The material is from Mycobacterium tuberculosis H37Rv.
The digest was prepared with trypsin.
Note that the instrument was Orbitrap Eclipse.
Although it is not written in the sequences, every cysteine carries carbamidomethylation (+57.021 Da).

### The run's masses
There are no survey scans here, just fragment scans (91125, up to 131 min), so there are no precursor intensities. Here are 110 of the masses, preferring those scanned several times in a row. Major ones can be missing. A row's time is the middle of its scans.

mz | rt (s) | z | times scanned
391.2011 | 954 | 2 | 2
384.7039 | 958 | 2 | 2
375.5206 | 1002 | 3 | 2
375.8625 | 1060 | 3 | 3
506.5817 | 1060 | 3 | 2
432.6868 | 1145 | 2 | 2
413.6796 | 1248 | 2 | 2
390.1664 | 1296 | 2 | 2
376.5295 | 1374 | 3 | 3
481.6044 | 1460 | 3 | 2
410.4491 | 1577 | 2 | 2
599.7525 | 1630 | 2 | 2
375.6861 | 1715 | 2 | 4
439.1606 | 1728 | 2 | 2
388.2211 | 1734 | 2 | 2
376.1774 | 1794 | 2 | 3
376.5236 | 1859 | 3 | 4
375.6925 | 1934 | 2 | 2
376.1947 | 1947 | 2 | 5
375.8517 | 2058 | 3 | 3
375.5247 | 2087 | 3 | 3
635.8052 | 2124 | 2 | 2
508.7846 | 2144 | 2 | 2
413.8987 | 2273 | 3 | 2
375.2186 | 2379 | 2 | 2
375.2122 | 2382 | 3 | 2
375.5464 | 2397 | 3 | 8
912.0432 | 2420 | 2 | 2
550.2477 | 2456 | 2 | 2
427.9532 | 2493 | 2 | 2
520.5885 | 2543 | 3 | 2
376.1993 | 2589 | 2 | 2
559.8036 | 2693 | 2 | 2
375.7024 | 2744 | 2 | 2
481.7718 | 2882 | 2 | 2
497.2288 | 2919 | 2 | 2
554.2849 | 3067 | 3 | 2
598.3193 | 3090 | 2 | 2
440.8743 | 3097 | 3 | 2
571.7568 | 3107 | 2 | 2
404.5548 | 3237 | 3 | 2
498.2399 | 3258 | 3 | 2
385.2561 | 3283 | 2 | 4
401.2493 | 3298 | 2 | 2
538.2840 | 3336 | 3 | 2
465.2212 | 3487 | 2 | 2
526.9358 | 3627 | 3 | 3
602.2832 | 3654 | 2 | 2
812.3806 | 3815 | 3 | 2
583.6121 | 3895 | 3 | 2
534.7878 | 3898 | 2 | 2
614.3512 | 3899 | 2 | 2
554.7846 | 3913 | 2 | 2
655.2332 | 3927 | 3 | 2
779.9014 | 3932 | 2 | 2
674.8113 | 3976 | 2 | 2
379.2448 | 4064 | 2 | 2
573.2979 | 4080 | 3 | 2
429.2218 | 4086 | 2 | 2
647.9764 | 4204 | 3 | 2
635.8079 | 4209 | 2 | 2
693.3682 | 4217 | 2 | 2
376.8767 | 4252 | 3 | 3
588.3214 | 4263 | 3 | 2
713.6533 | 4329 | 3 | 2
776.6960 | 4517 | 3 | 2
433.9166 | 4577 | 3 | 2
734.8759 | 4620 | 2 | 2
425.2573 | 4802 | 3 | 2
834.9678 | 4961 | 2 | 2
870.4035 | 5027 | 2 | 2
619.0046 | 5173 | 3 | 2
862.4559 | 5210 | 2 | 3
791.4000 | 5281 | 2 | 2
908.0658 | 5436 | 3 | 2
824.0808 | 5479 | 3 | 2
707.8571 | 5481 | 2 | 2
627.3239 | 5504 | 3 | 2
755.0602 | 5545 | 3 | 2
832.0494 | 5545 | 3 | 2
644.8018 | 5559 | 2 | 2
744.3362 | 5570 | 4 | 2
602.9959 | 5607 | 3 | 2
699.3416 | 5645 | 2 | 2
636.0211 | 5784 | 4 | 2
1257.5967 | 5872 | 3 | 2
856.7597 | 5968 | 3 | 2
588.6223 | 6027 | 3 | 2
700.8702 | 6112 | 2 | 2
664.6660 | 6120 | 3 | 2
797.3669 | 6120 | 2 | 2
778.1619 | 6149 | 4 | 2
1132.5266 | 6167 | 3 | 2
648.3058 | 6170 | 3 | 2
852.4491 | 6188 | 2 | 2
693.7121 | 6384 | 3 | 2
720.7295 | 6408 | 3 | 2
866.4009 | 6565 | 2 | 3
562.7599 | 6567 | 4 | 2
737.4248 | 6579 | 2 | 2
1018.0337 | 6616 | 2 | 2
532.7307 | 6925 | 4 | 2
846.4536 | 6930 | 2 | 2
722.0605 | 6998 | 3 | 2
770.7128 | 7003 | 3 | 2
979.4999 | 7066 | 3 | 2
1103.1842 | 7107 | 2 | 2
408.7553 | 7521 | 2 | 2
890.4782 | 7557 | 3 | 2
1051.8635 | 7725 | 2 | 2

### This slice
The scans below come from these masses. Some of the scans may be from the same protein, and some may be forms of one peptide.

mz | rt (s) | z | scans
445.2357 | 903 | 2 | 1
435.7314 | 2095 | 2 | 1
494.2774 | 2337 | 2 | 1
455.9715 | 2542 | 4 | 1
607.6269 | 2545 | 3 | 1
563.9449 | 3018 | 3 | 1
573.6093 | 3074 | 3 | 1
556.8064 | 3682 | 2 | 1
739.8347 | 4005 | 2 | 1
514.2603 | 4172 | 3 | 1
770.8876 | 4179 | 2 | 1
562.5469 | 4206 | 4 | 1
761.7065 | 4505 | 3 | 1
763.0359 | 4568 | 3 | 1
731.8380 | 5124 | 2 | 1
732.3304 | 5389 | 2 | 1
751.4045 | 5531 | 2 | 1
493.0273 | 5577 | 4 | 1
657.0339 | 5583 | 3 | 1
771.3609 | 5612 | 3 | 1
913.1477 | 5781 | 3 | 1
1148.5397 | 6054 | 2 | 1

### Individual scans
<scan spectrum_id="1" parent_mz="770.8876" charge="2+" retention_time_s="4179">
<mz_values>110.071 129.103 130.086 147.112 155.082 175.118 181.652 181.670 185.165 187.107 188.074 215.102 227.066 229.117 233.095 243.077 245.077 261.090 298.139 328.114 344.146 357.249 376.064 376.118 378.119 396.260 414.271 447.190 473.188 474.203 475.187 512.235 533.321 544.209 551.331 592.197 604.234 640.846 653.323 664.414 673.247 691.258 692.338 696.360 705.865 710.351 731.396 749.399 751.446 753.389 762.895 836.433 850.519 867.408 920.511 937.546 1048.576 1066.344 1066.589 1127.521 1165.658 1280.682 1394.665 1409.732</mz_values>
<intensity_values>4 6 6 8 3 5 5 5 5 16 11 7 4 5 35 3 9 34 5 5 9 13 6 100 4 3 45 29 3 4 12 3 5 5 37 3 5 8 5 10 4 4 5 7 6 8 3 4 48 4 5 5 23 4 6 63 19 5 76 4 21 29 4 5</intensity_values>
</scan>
Peak assignments:
110.071	immonium H
129.103	y1-18
130.086	y1-17
147.112	y1
155.082	internal GP
187.107	internal SV
215.102	internal DV
227.066	internal ED-18
229.117	internal VE
233.095	a2
243.077	b2-18
245.077	internal ED
261.090	b2
344.146	internal EDV
357.249	y3
376.118	b3
396.260	y4-18
414.271	y4
447.190	a4
473.188	internal EDVE
475.187	b4
551.331	y5
604.234	b5
640.846	y12^2
664.414	y6
673.247	b6-18
691.258	b6
696.360	y13-18^2
751.446	y7
850.519	y8
920.511	y9-17
937.546	y9
1048.576	y10-18
1066.589	y10
1165.658	y11
1280.682	y12
1394.665	b13
1409.732	y13
Peptide matches:
1) MEDVESVSLHGPLK (very strong)
Protein: Thioredoxin reductase (trxB, P9WHH1)

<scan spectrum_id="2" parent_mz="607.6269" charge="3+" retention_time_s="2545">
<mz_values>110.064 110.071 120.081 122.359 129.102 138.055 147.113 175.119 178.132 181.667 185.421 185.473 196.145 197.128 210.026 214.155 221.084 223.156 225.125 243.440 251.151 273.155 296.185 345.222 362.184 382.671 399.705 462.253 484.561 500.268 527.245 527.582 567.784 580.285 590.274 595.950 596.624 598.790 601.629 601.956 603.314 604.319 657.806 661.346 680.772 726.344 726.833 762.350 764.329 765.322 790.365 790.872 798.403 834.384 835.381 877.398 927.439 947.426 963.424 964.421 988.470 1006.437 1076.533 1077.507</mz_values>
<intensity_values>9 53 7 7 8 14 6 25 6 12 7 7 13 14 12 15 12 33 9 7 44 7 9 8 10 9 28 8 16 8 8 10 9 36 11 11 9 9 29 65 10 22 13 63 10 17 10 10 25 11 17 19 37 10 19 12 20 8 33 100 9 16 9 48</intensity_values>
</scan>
Peak assignments:
110.071	immonium H
175.119	y1
214.155	a2
225.125	b2-17
345.222	y3
399.705	y7^2
527.245	y14^3
527.582	y14^3 iso1
601.629	parent-18^3
601.956	parent-17^3
604.319	y5
657.806	y11^2
661.346	y6
680.772	b12-17^2
726.344	y12^2
790.365	y14^2
790.872	y14^2 iso1
798.403	y7
877.398	b8-17
927.439	y8
1006.437	b9-17
Peptide matches:
1) QLGAHCNIEHGCVVAR (very strong)
Protein: UDP-N-acetylglucosamine 1-carboxyvinyltransferase (murA, P9WJM1)

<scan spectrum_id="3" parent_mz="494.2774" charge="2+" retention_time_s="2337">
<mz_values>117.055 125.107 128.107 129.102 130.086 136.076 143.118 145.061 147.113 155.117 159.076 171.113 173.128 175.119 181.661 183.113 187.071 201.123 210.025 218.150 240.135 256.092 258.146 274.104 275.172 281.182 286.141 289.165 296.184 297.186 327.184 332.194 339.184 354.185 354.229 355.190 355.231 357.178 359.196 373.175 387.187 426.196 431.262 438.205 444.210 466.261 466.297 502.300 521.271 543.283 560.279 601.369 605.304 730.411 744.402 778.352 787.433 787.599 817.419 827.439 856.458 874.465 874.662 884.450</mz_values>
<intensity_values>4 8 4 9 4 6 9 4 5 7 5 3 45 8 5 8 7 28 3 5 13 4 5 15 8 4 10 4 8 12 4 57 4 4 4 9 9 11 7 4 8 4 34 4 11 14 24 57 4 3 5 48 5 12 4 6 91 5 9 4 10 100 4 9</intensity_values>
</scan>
Peak assignments:
129.102	y1-18
130.086	y1-17
143.118	internal VA-28
145.061	internal SG
147.113	y1
159.076	internal GE-28
171.113	internal VA
173.128	a2
183.113	b2-18
187.071	internal GE
201.123	b2
218.150	y2
240.135	b3-18
256.092	internal SGE-18
258.146	b3
274.104	internal SGE
275.172	y3
286.141	internal GEV
332.194	y4
357.178	internal GEVA
359.196	a4
373.175	internal SGEV
387.187	b4
431.262	y5
502.300	y6
601.369	y7
730.411	y8
787.433	y9
856.458	y10-18
874.465	y10
Peptide matches:
1) LSGEVAVGGAK (very strong)
Protein: UDP-N-acetylglucosamine 1-carboxyvinyltransferase (murA, P9WJM1)

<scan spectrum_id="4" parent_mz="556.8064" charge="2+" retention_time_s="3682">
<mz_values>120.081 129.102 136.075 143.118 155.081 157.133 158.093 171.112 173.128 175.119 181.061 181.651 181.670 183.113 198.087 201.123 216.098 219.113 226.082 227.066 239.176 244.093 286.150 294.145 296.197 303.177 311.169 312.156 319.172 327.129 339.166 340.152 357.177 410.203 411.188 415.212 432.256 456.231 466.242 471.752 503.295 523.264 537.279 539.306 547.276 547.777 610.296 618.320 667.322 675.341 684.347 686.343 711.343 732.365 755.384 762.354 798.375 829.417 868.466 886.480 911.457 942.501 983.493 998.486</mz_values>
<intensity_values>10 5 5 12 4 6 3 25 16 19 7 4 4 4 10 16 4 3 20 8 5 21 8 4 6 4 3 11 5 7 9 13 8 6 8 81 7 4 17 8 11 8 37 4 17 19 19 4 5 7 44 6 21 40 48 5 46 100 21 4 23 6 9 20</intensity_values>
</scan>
Peak assignments:
143.118	a2
158.093	y1-17
171.112	b2
175.119	y1
244.093	internal GDA
319.172	y3
327.129	internal PGGD
357.177	internal GDAI
415.212	y9^2
432.256	y4
471.752	y10^2
503.295	y5
618.320	y6
675.341	y7
732.365	y8
829.417	y9
942.501	y10
Peptide matches:
1) VALPGGDAIGSR (very strong)
Protein: UDP-N-acetylglucosamine 1-carboxyvinyltransferase (murA, P9WJM1)

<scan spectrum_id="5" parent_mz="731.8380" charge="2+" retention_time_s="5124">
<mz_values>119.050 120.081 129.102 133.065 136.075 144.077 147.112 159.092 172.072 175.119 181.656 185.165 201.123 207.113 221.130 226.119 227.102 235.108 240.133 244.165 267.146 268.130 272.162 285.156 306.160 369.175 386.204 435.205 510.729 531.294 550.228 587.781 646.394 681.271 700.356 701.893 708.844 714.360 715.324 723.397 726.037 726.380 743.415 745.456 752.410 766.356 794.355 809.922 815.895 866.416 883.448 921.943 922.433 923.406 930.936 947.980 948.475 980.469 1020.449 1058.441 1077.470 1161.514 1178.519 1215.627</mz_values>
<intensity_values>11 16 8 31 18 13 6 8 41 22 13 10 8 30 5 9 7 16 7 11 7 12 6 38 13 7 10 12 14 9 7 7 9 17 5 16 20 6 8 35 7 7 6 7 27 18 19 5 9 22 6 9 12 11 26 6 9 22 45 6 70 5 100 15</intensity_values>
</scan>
Peak assignments:
144.077	a2
172.072	b2
175.119	y1
227.102	internal PE
267.146	b3-18
268.130	b3-17
272.162	internal GIT
285.156	b3
306.160	y2
369.175	b4-17
386.204	b4
435.205	y3
510.729	y8^2
550.228	y4
681.271	y5
794.355	y6
1020.449	y8
1077.470	y9
1178.519	y10
Peptide matches:
1) NGITGPELMDEMR (very strong)
Protein: Thioredoxin reductase (trxB, P9WHH1)

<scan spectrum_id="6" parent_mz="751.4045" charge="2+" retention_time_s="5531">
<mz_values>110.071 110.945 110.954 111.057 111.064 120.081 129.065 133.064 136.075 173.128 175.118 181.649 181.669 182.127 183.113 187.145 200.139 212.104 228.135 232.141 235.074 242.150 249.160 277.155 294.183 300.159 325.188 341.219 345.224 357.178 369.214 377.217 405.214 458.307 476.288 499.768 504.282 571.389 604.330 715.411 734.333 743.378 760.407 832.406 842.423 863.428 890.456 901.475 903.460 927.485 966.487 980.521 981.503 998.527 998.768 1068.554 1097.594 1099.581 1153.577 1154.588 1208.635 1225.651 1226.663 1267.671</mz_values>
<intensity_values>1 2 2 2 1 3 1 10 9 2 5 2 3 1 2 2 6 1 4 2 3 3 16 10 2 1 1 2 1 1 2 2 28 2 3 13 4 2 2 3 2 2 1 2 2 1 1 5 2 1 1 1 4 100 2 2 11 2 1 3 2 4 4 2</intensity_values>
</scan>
Peak assignments:
136.075	immonium Y
175.118	y1
200.139	internal QV-28
228.135	internal QV
232.141	y2
242.150	internal LQ
249.160	a2
277.155	b2
325.188	internal QVP
341.219	internal LQV
345.224	y3
377.217	a3
405.214	b3
458.307	y4
476.288	a4
499.768	y9^2
504.282	b4
604.330	y11-18^2
715.411	y6
901.475	y8
980.521	y9-18
981.503	y9-17
998.527	y9
1097.594	y10
1208.635	y11-17
1225.651	y11
1226.663	y11 iso1
Peptide matches:
1) YLQVPGEQELLGR (very strong)
Protein: Thioredoxin reductase (trxB, P9WHH1)

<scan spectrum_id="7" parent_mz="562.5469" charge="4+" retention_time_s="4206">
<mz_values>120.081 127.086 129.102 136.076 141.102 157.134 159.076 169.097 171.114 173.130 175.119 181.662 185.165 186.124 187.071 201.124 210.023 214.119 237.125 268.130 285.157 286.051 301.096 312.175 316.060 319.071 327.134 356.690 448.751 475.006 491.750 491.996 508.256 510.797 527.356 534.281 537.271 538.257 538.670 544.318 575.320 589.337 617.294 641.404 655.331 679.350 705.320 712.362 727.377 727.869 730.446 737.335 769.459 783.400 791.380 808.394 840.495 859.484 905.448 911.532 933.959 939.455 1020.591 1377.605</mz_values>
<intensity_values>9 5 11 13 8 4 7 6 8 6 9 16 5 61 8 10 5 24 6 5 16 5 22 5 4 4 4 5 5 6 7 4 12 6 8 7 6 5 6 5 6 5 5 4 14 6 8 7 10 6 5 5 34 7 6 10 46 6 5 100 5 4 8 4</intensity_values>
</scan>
Peak assignments:
171.114	b2
175.119	y1
491.750	y19^4
491.996	y19^4 iso1
544.318	y5
655.331	y11^2
727.377	y13^2
905.448	y17^2
933.959	y18^2
Peptide matches:
1) VALPGGDAIGSRPLDM(ox)HQAGLR (strong)
Protein: UDP-N-acetylglucosamine 1-carboxyvinyltransferase (murA, P9WJM1)

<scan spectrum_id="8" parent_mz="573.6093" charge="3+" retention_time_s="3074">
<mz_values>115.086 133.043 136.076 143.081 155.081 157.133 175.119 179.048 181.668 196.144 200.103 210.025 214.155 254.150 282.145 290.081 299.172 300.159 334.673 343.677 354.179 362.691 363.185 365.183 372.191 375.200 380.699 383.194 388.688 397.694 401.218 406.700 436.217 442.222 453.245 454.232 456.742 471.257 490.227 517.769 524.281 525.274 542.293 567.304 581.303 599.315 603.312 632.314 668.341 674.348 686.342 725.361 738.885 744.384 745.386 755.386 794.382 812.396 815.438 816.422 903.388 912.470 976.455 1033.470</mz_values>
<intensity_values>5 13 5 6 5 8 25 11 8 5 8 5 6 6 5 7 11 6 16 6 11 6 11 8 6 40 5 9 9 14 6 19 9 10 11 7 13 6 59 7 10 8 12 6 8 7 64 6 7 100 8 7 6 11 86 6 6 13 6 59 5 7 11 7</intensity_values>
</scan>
Peak assignments:
115.086	internal AA-28
133.043	immonium C(cam)
143.081	internal AA
175.119	y1
200.103	b2
282.145	b3-17
299.172	b3
375.200	y3
383.194	b4-17
453.245	b5-18
454.232	b5-17
471.257	b5
490.227	y4
524.281	b6-18
542.293	b6
581.303	b7-18
599.315	b7
603.312	y5
668.341	b8-18
674.348	y6
686.342	b8
725.361	b9-18
745.386	y7
816.422	y8
976.455	y9
1033.470	y10
Peptide matches:
1) QAVTAAGSGCAAAIDAER (very strong)
Protein: Thioredoxin reductase (trxB, P9WHH1)

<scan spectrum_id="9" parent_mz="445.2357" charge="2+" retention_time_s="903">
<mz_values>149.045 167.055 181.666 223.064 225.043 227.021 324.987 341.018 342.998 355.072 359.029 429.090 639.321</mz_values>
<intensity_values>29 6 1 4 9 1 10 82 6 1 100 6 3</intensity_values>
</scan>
Peak assignments:
639.321	y5
Peptide matches:
1) LHPTEHR (weak)
Protein: UDP-N-acetylglucosamine 1-carboxyvinyltransferase (murA, P9WJM1), if the peptide is right

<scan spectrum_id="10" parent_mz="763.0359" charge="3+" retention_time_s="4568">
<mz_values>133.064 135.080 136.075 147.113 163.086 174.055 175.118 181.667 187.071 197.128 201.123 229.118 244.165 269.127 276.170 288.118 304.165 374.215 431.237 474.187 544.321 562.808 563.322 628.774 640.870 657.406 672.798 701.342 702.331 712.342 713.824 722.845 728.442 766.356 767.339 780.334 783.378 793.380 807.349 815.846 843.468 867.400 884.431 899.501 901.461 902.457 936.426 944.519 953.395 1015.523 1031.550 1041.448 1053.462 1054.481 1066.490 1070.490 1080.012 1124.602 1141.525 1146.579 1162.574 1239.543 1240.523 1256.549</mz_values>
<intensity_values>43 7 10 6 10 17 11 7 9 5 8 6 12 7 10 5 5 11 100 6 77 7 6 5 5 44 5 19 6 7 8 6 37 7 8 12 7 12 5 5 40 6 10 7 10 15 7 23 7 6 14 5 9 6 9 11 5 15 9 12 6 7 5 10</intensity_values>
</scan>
Peak assignments:
163.086	a1
175.118	y1
187.071	internal GE
276.170	a2
288.118	internal TGE
304.165	b2
374.215	y3
431.237	y4
544.321	y5
628.774	b12^2
657.406	y6
712.342	b6
713.824	b14-18^2
728.442	y7
780.334	b15^2
783.378	b7
815.846	b16^2
843.468	y8
884.431	b8
944.519	y9
1031.550	y10
1070.490	b10
1141.525	b11
1146.579	y11
1256.549	b12
Peptide matches:
1) W(kyn)LAEHAATGEADSTDALIGAQR (strong)
Protein: Thioredoxin reductase (trxB, P9WHH1)

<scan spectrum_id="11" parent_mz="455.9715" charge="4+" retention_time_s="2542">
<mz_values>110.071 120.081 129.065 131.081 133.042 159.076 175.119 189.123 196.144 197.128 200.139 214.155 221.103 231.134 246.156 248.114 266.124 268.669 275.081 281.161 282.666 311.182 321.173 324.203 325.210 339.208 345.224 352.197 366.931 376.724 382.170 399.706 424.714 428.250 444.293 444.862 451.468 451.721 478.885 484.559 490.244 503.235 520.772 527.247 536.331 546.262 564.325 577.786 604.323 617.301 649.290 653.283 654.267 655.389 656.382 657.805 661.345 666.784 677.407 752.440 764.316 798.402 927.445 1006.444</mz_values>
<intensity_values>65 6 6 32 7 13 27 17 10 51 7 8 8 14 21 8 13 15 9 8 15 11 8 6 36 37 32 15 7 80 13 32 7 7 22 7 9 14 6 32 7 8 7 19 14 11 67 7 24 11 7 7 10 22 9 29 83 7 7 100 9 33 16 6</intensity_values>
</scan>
Same neutral mass as scan 2, at another charge and at about the same time. The peaks in common include that scan's y3, y5, y6, y7, y7^2, y8, y11^2 and y14^3.
Peak assignments:
110.071	immonium H
129.065	internal GA
133.042	immonium C(cam)
175.119	y1
214.155	a2
246.156	y2
266.124	internal GAH
275.081	internal CN
281.161	b3-18
345.224	y3
352.197	b4-18
382.170	b7-18^2
399.706	y7^2
444.293	y4
451.468	parent-18^4
451.721	parent-18^4 iso1
484.559	y12^3
490.244	b5-17
503.235	b9-18^2
520.772	y9^2
527.247	y14^3
577.786	y10^2
604.323	y5
649.290	b6-18
657.805	y11^2
661.345	y6
764.316	b7-17
798.402	y7
927.445	y8
1006.444	b9-17
Peptide matches:
1) QLGAHCNIEHGCVVAR (very strong)
Protein: UDP-N-acetylglucosamine 1-carboxyvinyltransferase (murA, P9WJM1)

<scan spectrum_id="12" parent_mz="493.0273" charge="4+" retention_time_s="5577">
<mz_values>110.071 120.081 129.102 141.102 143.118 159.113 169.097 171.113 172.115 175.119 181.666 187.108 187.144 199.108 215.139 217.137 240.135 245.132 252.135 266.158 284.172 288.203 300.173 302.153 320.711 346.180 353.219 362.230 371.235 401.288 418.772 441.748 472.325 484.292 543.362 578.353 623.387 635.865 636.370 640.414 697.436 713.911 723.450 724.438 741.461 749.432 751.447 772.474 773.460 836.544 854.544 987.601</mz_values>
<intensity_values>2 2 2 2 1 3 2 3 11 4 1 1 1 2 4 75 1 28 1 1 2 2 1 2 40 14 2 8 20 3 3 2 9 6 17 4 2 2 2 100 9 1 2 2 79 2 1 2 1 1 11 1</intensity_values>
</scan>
Peak assignments:
110.071	immonium H
129.102	y1-18
284.172	y2
578.353	y10^2
635.865	y11^2
636.370	y11^2 iso1
713.911	y13^2
749.432	y14^2
987.601	y8
Peptide matches:
1) GDISVAGVDPAHLQLVLHK (strong)
Protein: UDP-N-acetylglucosamine 1-carboxyvinyltransferase (murA, P9WJM1)
Probably co-isolated: MITPAALLR (2+), giving y1 175.119, b2 245.132, y2 288.203, b3 346.180, y3 401.288, y4 472.325, y5 543.362, y6 640.414, y7 741.461, y8 854.544

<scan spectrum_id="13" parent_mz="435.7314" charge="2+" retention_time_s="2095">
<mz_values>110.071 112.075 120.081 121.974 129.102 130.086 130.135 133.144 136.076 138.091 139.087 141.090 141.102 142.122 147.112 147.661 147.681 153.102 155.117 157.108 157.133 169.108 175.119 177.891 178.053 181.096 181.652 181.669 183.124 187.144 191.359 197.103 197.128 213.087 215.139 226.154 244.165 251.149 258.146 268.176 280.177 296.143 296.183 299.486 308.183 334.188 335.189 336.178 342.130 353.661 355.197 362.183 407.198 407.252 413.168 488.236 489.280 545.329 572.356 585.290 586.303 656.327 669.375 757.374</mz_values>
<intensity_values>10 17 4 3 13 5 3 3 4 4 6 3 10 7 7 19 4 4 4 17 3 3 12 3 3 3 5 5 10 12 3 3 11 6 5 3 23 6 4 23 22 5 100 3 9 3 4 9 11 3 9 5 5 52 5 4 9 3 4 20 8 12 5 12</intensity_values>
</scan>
Peak assignments:
129.102	y1-18
130.086	y1-17
147.112	y1
187.144	a2
197.128	b2-18
215.139	b2
226.154	y2-18
244.165	y2
355.197	y3-18
488.236	y4
585.290	y5
656.327	y6
757.374	y7
Peptide matches:
1) ITAPDEPK (very strong)
Protein: UDP-N-acetylglucosamine 1-carboxyvinyltransferase (murA, P9WJM1)

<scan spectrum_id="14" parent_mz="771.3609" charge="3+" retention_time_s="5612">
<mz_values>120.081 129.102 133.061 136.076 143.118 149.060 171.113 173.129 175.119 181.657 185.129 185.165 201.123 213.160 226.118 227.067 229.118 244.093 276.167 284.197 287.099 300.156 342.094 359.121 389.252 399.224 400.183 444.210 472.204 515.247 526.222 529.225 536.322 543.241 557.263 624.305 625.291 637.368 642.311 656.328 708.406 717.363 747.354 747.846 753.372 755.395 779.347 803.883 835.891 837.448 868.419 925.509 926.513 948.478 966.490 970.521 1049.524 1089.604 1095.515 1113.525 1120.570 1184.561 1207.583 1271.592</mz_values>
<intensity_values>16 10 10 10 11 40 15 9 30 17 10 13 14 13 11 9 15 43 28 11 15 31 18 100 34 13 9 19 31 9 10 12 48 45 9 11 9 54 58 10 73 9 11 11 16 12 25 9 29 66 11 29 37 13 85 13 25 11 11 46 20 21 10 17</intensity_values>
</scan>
Peak assignments:
120.081	immonium F
143.118	internal AV-28
171.113	internal AV
175.119	y1
185.129	internal IA
185.165	internal VI-28
201.123	internal DI-28
213.160	internal VI
227.067	b2-17
229.118	internal DI
244.093	b2
276.167	y2
284.197	internal IAV
287.099	internal GGGD
300.156	internal DIA
342.094	b3-17
359.121	b3
389.252	y3
399.224	internal DIAV
444.210	a4
472.204	b4
515.247	a5
536.322	y4
543.241	b5
557.263	y9^2
624.305	b6-18
637.368	y5
642.311	b6
708.406	y6
755.395	b7
779.347	y15^2
835.891	y16^2
837.448	y7
948.478	y8-18
966.490	y8
1049.524	y9-64
1095.515	y9-18
1113.525	y9
1120.570	y10-64
1184.561	y10
1271.592	y11
Peptide matches:
1) DQDIAVIGGGDSAM(ox)EEATFLTR (very strong)
Protein: Thioredoxin reductase (trxB, P9WHH1)

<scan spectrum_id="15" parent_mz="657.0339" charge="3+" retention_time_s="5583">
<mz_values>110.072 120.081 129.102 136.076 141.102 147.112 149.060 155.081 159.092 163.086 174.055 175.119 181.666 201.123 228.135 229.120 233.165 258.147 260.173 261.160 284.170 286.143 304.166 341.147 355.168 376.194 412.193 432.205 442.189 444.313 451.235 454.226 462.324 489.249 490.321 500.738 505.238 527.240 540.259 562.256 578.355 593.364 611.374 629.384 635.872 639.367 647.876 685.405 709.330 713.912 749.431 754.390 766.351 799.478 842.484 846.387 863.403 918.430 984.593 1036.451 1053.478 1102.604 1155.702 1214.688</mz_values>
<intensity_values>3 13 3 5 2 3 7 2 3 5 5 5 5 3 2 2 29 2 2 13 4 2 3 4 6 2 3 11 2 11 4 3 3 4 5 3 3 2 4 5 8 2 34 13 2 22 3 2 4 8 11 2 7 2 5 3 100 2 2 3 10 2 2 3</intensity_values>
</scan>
Same neutral mass as scan 12, in a different charge state and at about the same time. Recurring here: scan 12's y2, y10^2, y11^2, y13^2 and y14^2.
Peak assignments:
110.072	immonium H
129.102	y1-18
147.112	y1
258.147	a3
284.170	y2
286.143	b3
454.226	b5-18
578.355	y10^2
635.872	y11^2
685.405	y12^2
713.912	y13^2
749.431	y14^2
842.484	y16^2
1155.702	y10
Peptide matches:
1) GDISVAGVDPAHLQLVLHK (strong)
Protein: UDP-N-acetylglucosamine 1-carboxyvinyltransferase (murA, P9WJM1)

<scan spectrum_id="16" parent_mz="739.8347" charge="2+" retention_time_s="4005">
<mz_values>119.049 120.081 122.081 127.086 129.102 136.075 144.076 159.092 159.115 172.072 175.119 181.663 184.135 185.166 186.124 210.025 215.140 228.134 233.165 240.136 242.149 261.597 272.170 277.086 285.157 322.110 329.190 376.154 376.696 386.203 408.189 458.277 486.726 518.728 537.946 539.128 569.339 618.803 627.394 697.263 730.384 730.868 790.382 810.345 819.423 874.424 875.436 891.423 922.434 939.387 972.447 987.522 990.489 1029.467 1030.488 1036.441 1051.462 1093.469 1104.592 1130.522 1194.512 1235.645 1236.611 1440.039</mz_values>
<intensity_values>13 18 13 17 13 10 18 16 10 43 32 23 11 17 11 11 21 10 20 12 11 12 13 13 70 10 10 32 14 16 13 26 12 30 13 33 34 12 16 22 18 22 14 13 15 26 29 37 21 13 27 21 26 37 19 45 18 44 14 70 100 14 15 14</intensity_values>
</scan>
Peak assignments:
144.076	a2
172.072	b2
175.119	y1
285.157	b3
376.154	internal LM(ox)D
386.203	b4
486.726	y8-64^2
518.728	y8^2
697.263	y5
810.345	y6
939.387	y7
972.447	y8-64
1029.467	y9-64
1036.441	y8
1093.469	y9
1194.512	y10
Peptide matches:
1) NGITGPELM(ox)DEMR (weak)
2) NGITGPELMDEM(ox)R (weak)
The site of the modification is ambiguous.
Protein: Thioredoxin reductase (trxB, P9WHH1)

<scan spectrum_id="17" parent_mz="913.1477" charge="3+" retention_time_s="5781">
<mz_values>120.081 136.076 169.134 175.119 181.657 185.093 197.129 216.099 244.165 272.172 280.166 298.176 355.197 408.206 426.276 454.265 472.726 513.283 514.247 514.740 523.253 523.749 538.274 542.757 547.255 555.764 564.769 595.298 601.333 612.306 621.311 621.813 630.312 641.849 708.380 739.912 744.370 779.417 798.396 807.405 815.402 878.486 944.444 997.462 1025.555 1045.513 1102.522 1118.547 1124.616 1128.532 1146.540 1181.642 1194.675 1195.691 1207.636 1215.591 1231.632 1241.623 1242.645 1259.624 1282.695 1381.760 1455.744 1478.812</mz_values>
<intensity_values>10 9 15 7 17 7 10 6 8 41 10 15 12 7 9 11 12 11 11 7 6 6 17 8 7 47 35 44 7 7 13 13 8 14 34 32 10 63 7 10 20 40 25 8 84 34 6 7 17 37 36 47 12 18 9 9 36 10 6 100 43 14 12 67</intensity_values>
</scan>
Peak assignments:
120.081	b2-17^2
169.134	internal PV-28
175.119	y1
197.129	internal PV
216.099	internal TN
272.172	y2
280.166	internal PVT-18
298.176	internal PVT
355.197	internal PVTG
408.206	b8^2
454.265	internal PVTGV
472.726	b9^2
513.283	y9^2
514.247	b10-18^2
514.740	b10-17^2
523.253	b10^2
538.274	y4
564.769	b11-18^2
595.298	y5
601.333	internal PVTGVF
621.311	b12-18^2
621.813	b12-18^2 iso1
630.312	b12^2
641.849	y12^2
708.380	y6
739.912	y14^2
744.370	b7
779.417	y7
807.405	b16^2
815.402	b8
878.486	y8
944.444	b9
1025.555	y9
1118.547	a11
1124.616	y10
1128.532	b11-18
1146.540	b11
1181.642	y11
1231.632	a12
1259.624	b12
1282.695	y12
1381.760	y13
1455.744	b14
1478.812	y14
Peptide matches:
1) VRDTNTGAETTLPVTGVFVAIGHEPR (very strong)
Protein: Thioredoxin reductase (trxB, P9WHH1)

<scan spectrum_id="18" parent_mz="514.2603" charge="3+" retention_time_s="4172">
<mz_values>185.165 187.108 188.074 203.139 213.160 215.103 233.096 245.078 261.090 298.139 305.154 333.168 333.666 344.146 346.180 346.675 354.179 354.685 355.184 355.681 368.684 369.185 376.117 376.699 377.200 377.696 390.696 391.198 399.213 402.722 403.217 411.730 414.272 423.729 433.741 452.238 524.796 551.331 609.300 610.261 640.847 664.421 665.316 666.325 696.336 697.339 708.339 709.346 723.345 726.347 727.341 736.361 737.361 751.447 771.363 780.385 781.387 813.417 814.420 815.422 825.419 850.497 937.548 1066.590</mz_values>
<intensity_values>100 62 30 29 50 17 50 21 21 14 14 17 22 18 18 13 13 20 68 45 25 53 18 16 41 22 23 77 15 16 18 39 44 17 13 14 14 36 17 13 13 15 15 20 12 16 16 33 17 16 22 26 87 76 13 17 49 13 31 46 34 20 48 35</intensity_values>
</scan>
The same neutral mass as scan 1, in a different charge state and at about the same time. Recurring here: that scan's b3, y4, y5, y6, y7, y9, y10 and y12^2.
Peak assignments:
233.096	a2
261.090	b2
376.117	b3
414.272	y4
524.796	y10-18^2
551.331	y5
640.847	y12^2
664.421	y6
751.447	y7
937.548	y9
1066.590	y10
Peptide matches:
1) MEDVESVSLHGPLK (very strong)
Protein: Thioredoxin reductase (trxB, P9WHH1)

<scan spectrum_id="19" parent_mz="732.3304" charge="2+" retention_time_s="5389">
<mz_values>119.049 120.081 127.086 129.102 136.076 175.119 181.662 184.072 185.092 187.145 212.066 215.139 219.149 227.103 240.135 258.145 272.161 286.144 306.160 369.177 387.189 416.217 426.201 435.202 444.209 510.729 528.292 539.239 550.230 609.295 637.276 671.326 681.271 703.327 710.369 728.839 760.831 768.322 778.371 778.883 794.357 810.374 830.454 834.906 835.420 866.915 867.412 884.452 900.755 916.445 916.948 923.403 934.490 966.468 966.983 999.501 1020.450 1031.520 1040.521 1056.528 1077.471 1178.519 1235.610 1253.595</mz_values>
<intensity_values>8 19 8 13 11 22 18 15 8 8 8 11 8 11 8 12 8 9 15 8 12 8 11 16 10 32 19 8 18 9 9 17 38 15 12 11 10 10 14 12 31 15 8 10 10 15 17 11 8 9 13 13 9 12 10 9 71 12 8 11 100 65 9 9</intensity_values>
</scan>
Compared with scan 5, this peptide measures about 0.98 Da heavier. Shared peaks include that scan's y3, y4, y5, y6, y8, y8^2, y9 and y10. Moved by the same mass: that scan's b3 to 286.144, b4 to 387.189.
Peak assignments:
175.119	y1
187.145	internal IT-28
215.139	internal IT
227.103	internal PE
258.145	a3
272.161	internal GIT
286.144	b3
306.160	y2
369.177	b4-18
387.189	b4
416.217	a5
426.201	b5-18
435.202	y3
444.209	b5
510.729	y8^2
539.239	y9^2
550.230	y4
681.271	y5
794.357	y6
923.403	y7
1020.450	y8
1077.471	y9
1178.519	y10
Peptide matches:
1) N(deam)GITGPELMDEMR (strong)
Protein: Thioredoxin reductase (trxB, P9WHH1)

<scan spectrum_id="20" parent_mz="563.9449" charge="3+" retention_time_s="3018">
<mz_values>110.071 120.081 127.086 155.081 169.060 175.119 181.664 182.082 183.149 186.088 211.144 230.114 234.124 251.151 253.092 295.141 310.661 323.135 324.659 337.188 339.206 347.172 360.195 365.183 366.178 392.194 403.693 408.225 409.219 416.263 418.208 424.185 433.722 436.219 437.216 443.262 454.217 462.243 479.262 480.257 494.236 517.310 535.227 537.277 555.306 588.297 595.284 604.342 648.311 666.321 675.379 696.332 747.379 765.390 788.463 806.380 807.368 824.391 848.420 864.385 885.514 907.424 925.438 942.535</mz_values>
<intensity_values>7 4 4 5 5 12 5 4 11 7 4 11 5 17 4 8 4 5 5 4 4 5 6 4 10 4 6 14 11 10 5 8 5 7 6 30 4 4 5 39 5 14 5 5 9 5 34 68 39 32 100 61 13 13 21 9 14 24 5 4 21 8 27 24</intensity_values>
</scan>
Peak assignments:
110.071	immonium H
120.081	immonium F
175.119	y1
230.114	internal TQ
251.151	b2
253.092	internal HD
324.659	b7-18^2
366.178	b3
392.194	y3-17
403.693	y7-18^2
409.219	y3
433.722	b9^2
437.216	b4
454.217	y8-18^2
462.243	y4-18
480.257	y4
494.236	b5
595.284	y5
648.311	b7-18
666.321	b7
696.332	y6
747.379	b8-18
765.390	b8
806.380	y7-18
807.368	y7-17
824.391	y7
848.420	b9-18
907.424	y8-18
925.438	y8
Peptide matches:
1) LHDAGATVTQTDASFR (very strong)
Protein: UDP-N-acetylglucosamine 1-carboxyvinyltransferase (murA, P9WJM1)
Probably co-isolated: ANGPIASTGLAR (2+), giving b2 186.088, y4 416.263, y5 517.310, y6 604.342, y7 675.379, y8 788.463, y9 885.514, y10 942.535

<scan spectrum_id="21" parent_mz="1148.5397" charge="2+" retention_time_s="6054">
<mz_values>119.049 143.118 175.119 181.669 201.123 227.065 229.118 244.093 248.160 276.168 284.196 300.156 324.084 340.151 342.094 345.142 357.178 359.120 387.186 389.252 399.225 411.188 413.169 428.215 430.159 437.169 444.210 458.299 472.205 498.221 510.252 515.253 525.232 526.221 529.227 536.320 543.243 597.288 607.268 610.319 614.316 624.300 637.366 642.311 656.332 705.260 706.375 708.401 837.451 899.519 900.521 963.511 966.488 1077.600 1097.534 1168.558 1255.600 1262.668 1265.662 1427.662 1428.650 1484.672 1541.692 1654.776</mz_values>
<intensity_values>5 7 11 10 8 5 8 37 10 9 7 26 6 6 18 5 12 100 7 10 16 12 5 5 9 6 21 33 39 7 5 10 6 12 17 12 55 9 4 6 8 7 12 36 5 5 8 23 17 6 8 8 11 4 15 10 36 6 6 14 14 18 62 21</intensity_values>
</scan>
Compared with scan 14, the neutral mass is about 16.00 Da lighter. Recurring here: that scan's y1, y2, y3, y4, y5, y6, y7 and y8. Shifted by that mass: that scan's y9 to 1097.534, y10 to 1168.558, y11 to 1255.600.
Peak assignments:
175.119	y1
201.123	internal DI-28
227.065	b2-17
229.118	internal DI
244.093	b2
276.168	y2
284.196	internal IAV
300.156	internal DIA
342.094	b3-17
357.178	internal QDI
359.120	b3
389.252	y3
399.225	internal DIAV
428.215	internal QDIA
444.210	a4
472.205	b4
525.232	b5-18
526.221	b5-17
536.320	y4
543.243	b5
614.316	a6
624.300	b6-18
637.366	y5
642.311	b6
708.401	y6
837.451	y7
966.488	y8
1097.534	y9
1168.558	y10
1255.600	y11
1427.662	y13
1484.672	y14
1541.692	y15
1654.776	y16
Peptide matches:
1) DQDIAVIGGGDSAMEEATFLTR (very strong)
Protein: Thioredoxin reductase (trxB, P9WHH1)

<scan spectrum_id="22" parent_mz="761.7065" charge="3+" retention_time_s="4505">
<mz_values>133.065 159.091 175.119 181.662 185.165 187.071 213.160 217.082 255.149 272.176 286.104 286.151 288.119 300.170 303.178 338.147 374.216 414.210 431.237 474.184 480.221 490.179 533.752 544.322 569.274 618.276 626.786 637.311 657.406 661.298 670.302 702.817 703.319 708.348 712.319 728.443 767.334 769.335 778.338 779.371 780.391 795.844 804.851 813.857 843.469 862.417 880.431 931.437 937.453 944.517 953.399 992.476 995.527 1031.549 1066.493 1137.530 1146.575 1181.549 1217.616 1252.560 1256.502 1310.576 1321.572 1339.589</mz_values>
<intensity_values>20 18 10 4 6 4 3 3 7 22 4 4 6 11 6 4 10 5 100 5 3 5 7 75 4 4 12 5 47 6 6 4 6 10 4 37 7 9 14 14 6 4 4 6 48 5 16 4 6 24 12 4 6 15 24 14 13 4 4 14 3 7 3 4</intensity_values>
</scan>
Against scan 10, this peptide measures about 3.99 Da lighter. Shared peaks include that scan's y4, y5, y6, y7, y8, y9, y10 and y11. Moved by the same mass: scan 10's b2 to 300.170, b6 to 708.348, b8 to 880.431, b10 to 1066.493, b11 to 1137.530.
Peak assignments:
159.091	immonium W
175.119	y1
187.071	internal GE
217.082	internal TD
272.176	a2
286.151	y2-17
288.119	internal TGE
300.170	b2
303.178	y2
338.147	internal AEH
374.216	y3
414.210	y4-17
431.237	y4
533.752	b10^2
544.322	y5
569.274	b11^2
626.786	b12^2
637.311	b5
657.406	y6
661.298	b13-18^2
670.302	b13^2
708.348	b6
728.443	y7
769.335	b15-18^2
778.338	b15^2
804.851	b16-18^2
813.857	b16^2
843.469	y8
862.417	b8-18
880.431	b8
937.453	b9
944.517	y9
992.476	y20^2
1031.549	y10
1066.493	b10
1137.530	b11
1146.575	y11
1217.616	y12
1252.560	b12
1321.572	b13-18
1339.589	b13
Peptide matches:
1) WLAEHAATGEADSTDALIGAQR (very strong)
Protein: Thioredoxin reductase (trxB, P9WHH1)

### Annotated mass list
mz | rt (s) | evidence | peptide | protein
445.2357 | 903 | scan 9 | LHPTEHR (uncertain) | murA, if the peptide is right
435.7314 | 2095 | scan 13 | ITAPDEPK | murA
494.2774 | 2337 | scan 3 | LSGEVAVGGAK | murA
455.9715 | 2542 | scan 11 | QLGAHCNIEHGCVVAR | murA
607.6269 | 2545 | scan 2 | QLGAHCNIEHGCVVAR | murA
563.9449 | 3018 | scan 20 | LHDAGATVTQTDASFR | murA
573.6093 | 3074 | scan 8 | QAVTAAGSGCAAAIDAER | trxB
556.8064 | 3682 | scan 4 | VALPGGDAIGSR | murA
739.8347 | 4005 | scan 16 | NGITGPELM(ox)DEMR (site uncertain) | trxB
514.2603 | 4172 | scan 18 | MEDVESVSLHGPLK | trxB
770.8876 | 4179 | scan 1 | MEDVESVSLHGPLK | trxB
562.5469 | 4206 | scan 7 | VALPGGDAIGSRPLDM(ox)HQAGLR | murA
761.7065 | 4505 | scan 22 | WLAEHAATGEADSTDALIGAQR | trxB
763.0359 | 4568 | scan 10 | W(kyn)LAEHAATGEADSTDALIGAQR | trxB
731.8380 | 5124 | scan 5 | NGITGPELMDEMR | trxB
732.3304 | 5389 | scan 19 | N(deam)GITGPELMDEMR | trxB
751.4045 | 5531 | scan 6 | YLQVPGEQELLGR | trxB
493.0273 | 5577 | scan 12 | GDISVAGVDPAHLQLVLHK | murA
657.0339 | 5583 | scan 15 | GDISVAGVDPAHLQLVLHK | murA
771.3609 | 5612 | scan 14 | DQDIAVIGGGDSAM(ox)EEATFLTR | trxB
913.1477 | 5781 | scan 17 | VRDTNTGAETTLPVTGVFVAIGHEPR | trxB
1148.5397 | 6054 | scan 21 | DQDIAVIGGGDSAMEEATFLTR | trxB

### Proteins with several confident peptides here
- Scans 1, 5, 6, 8, 10, 14, 16, 17, 18, 19, 21 and 22: 7 peptides of Thioredoxin reductase (trxB, P9WHH1). These scans cover residues 66-78, 90-103, 128-140, 155-176, 228-253 and 296-335 of its 335 residues.
- Scans 2, 3, 4, 7, 11, 12, 13, 15 and 20: 7 peptides of UDP-N-acetylglucosamine 1-carboxyvinyltransferase (murA, P9WJM1). These scans cover residues 13-23, 74-81, 111-148 and 248-282 of its 418 residues. Scan 9 may belong here too.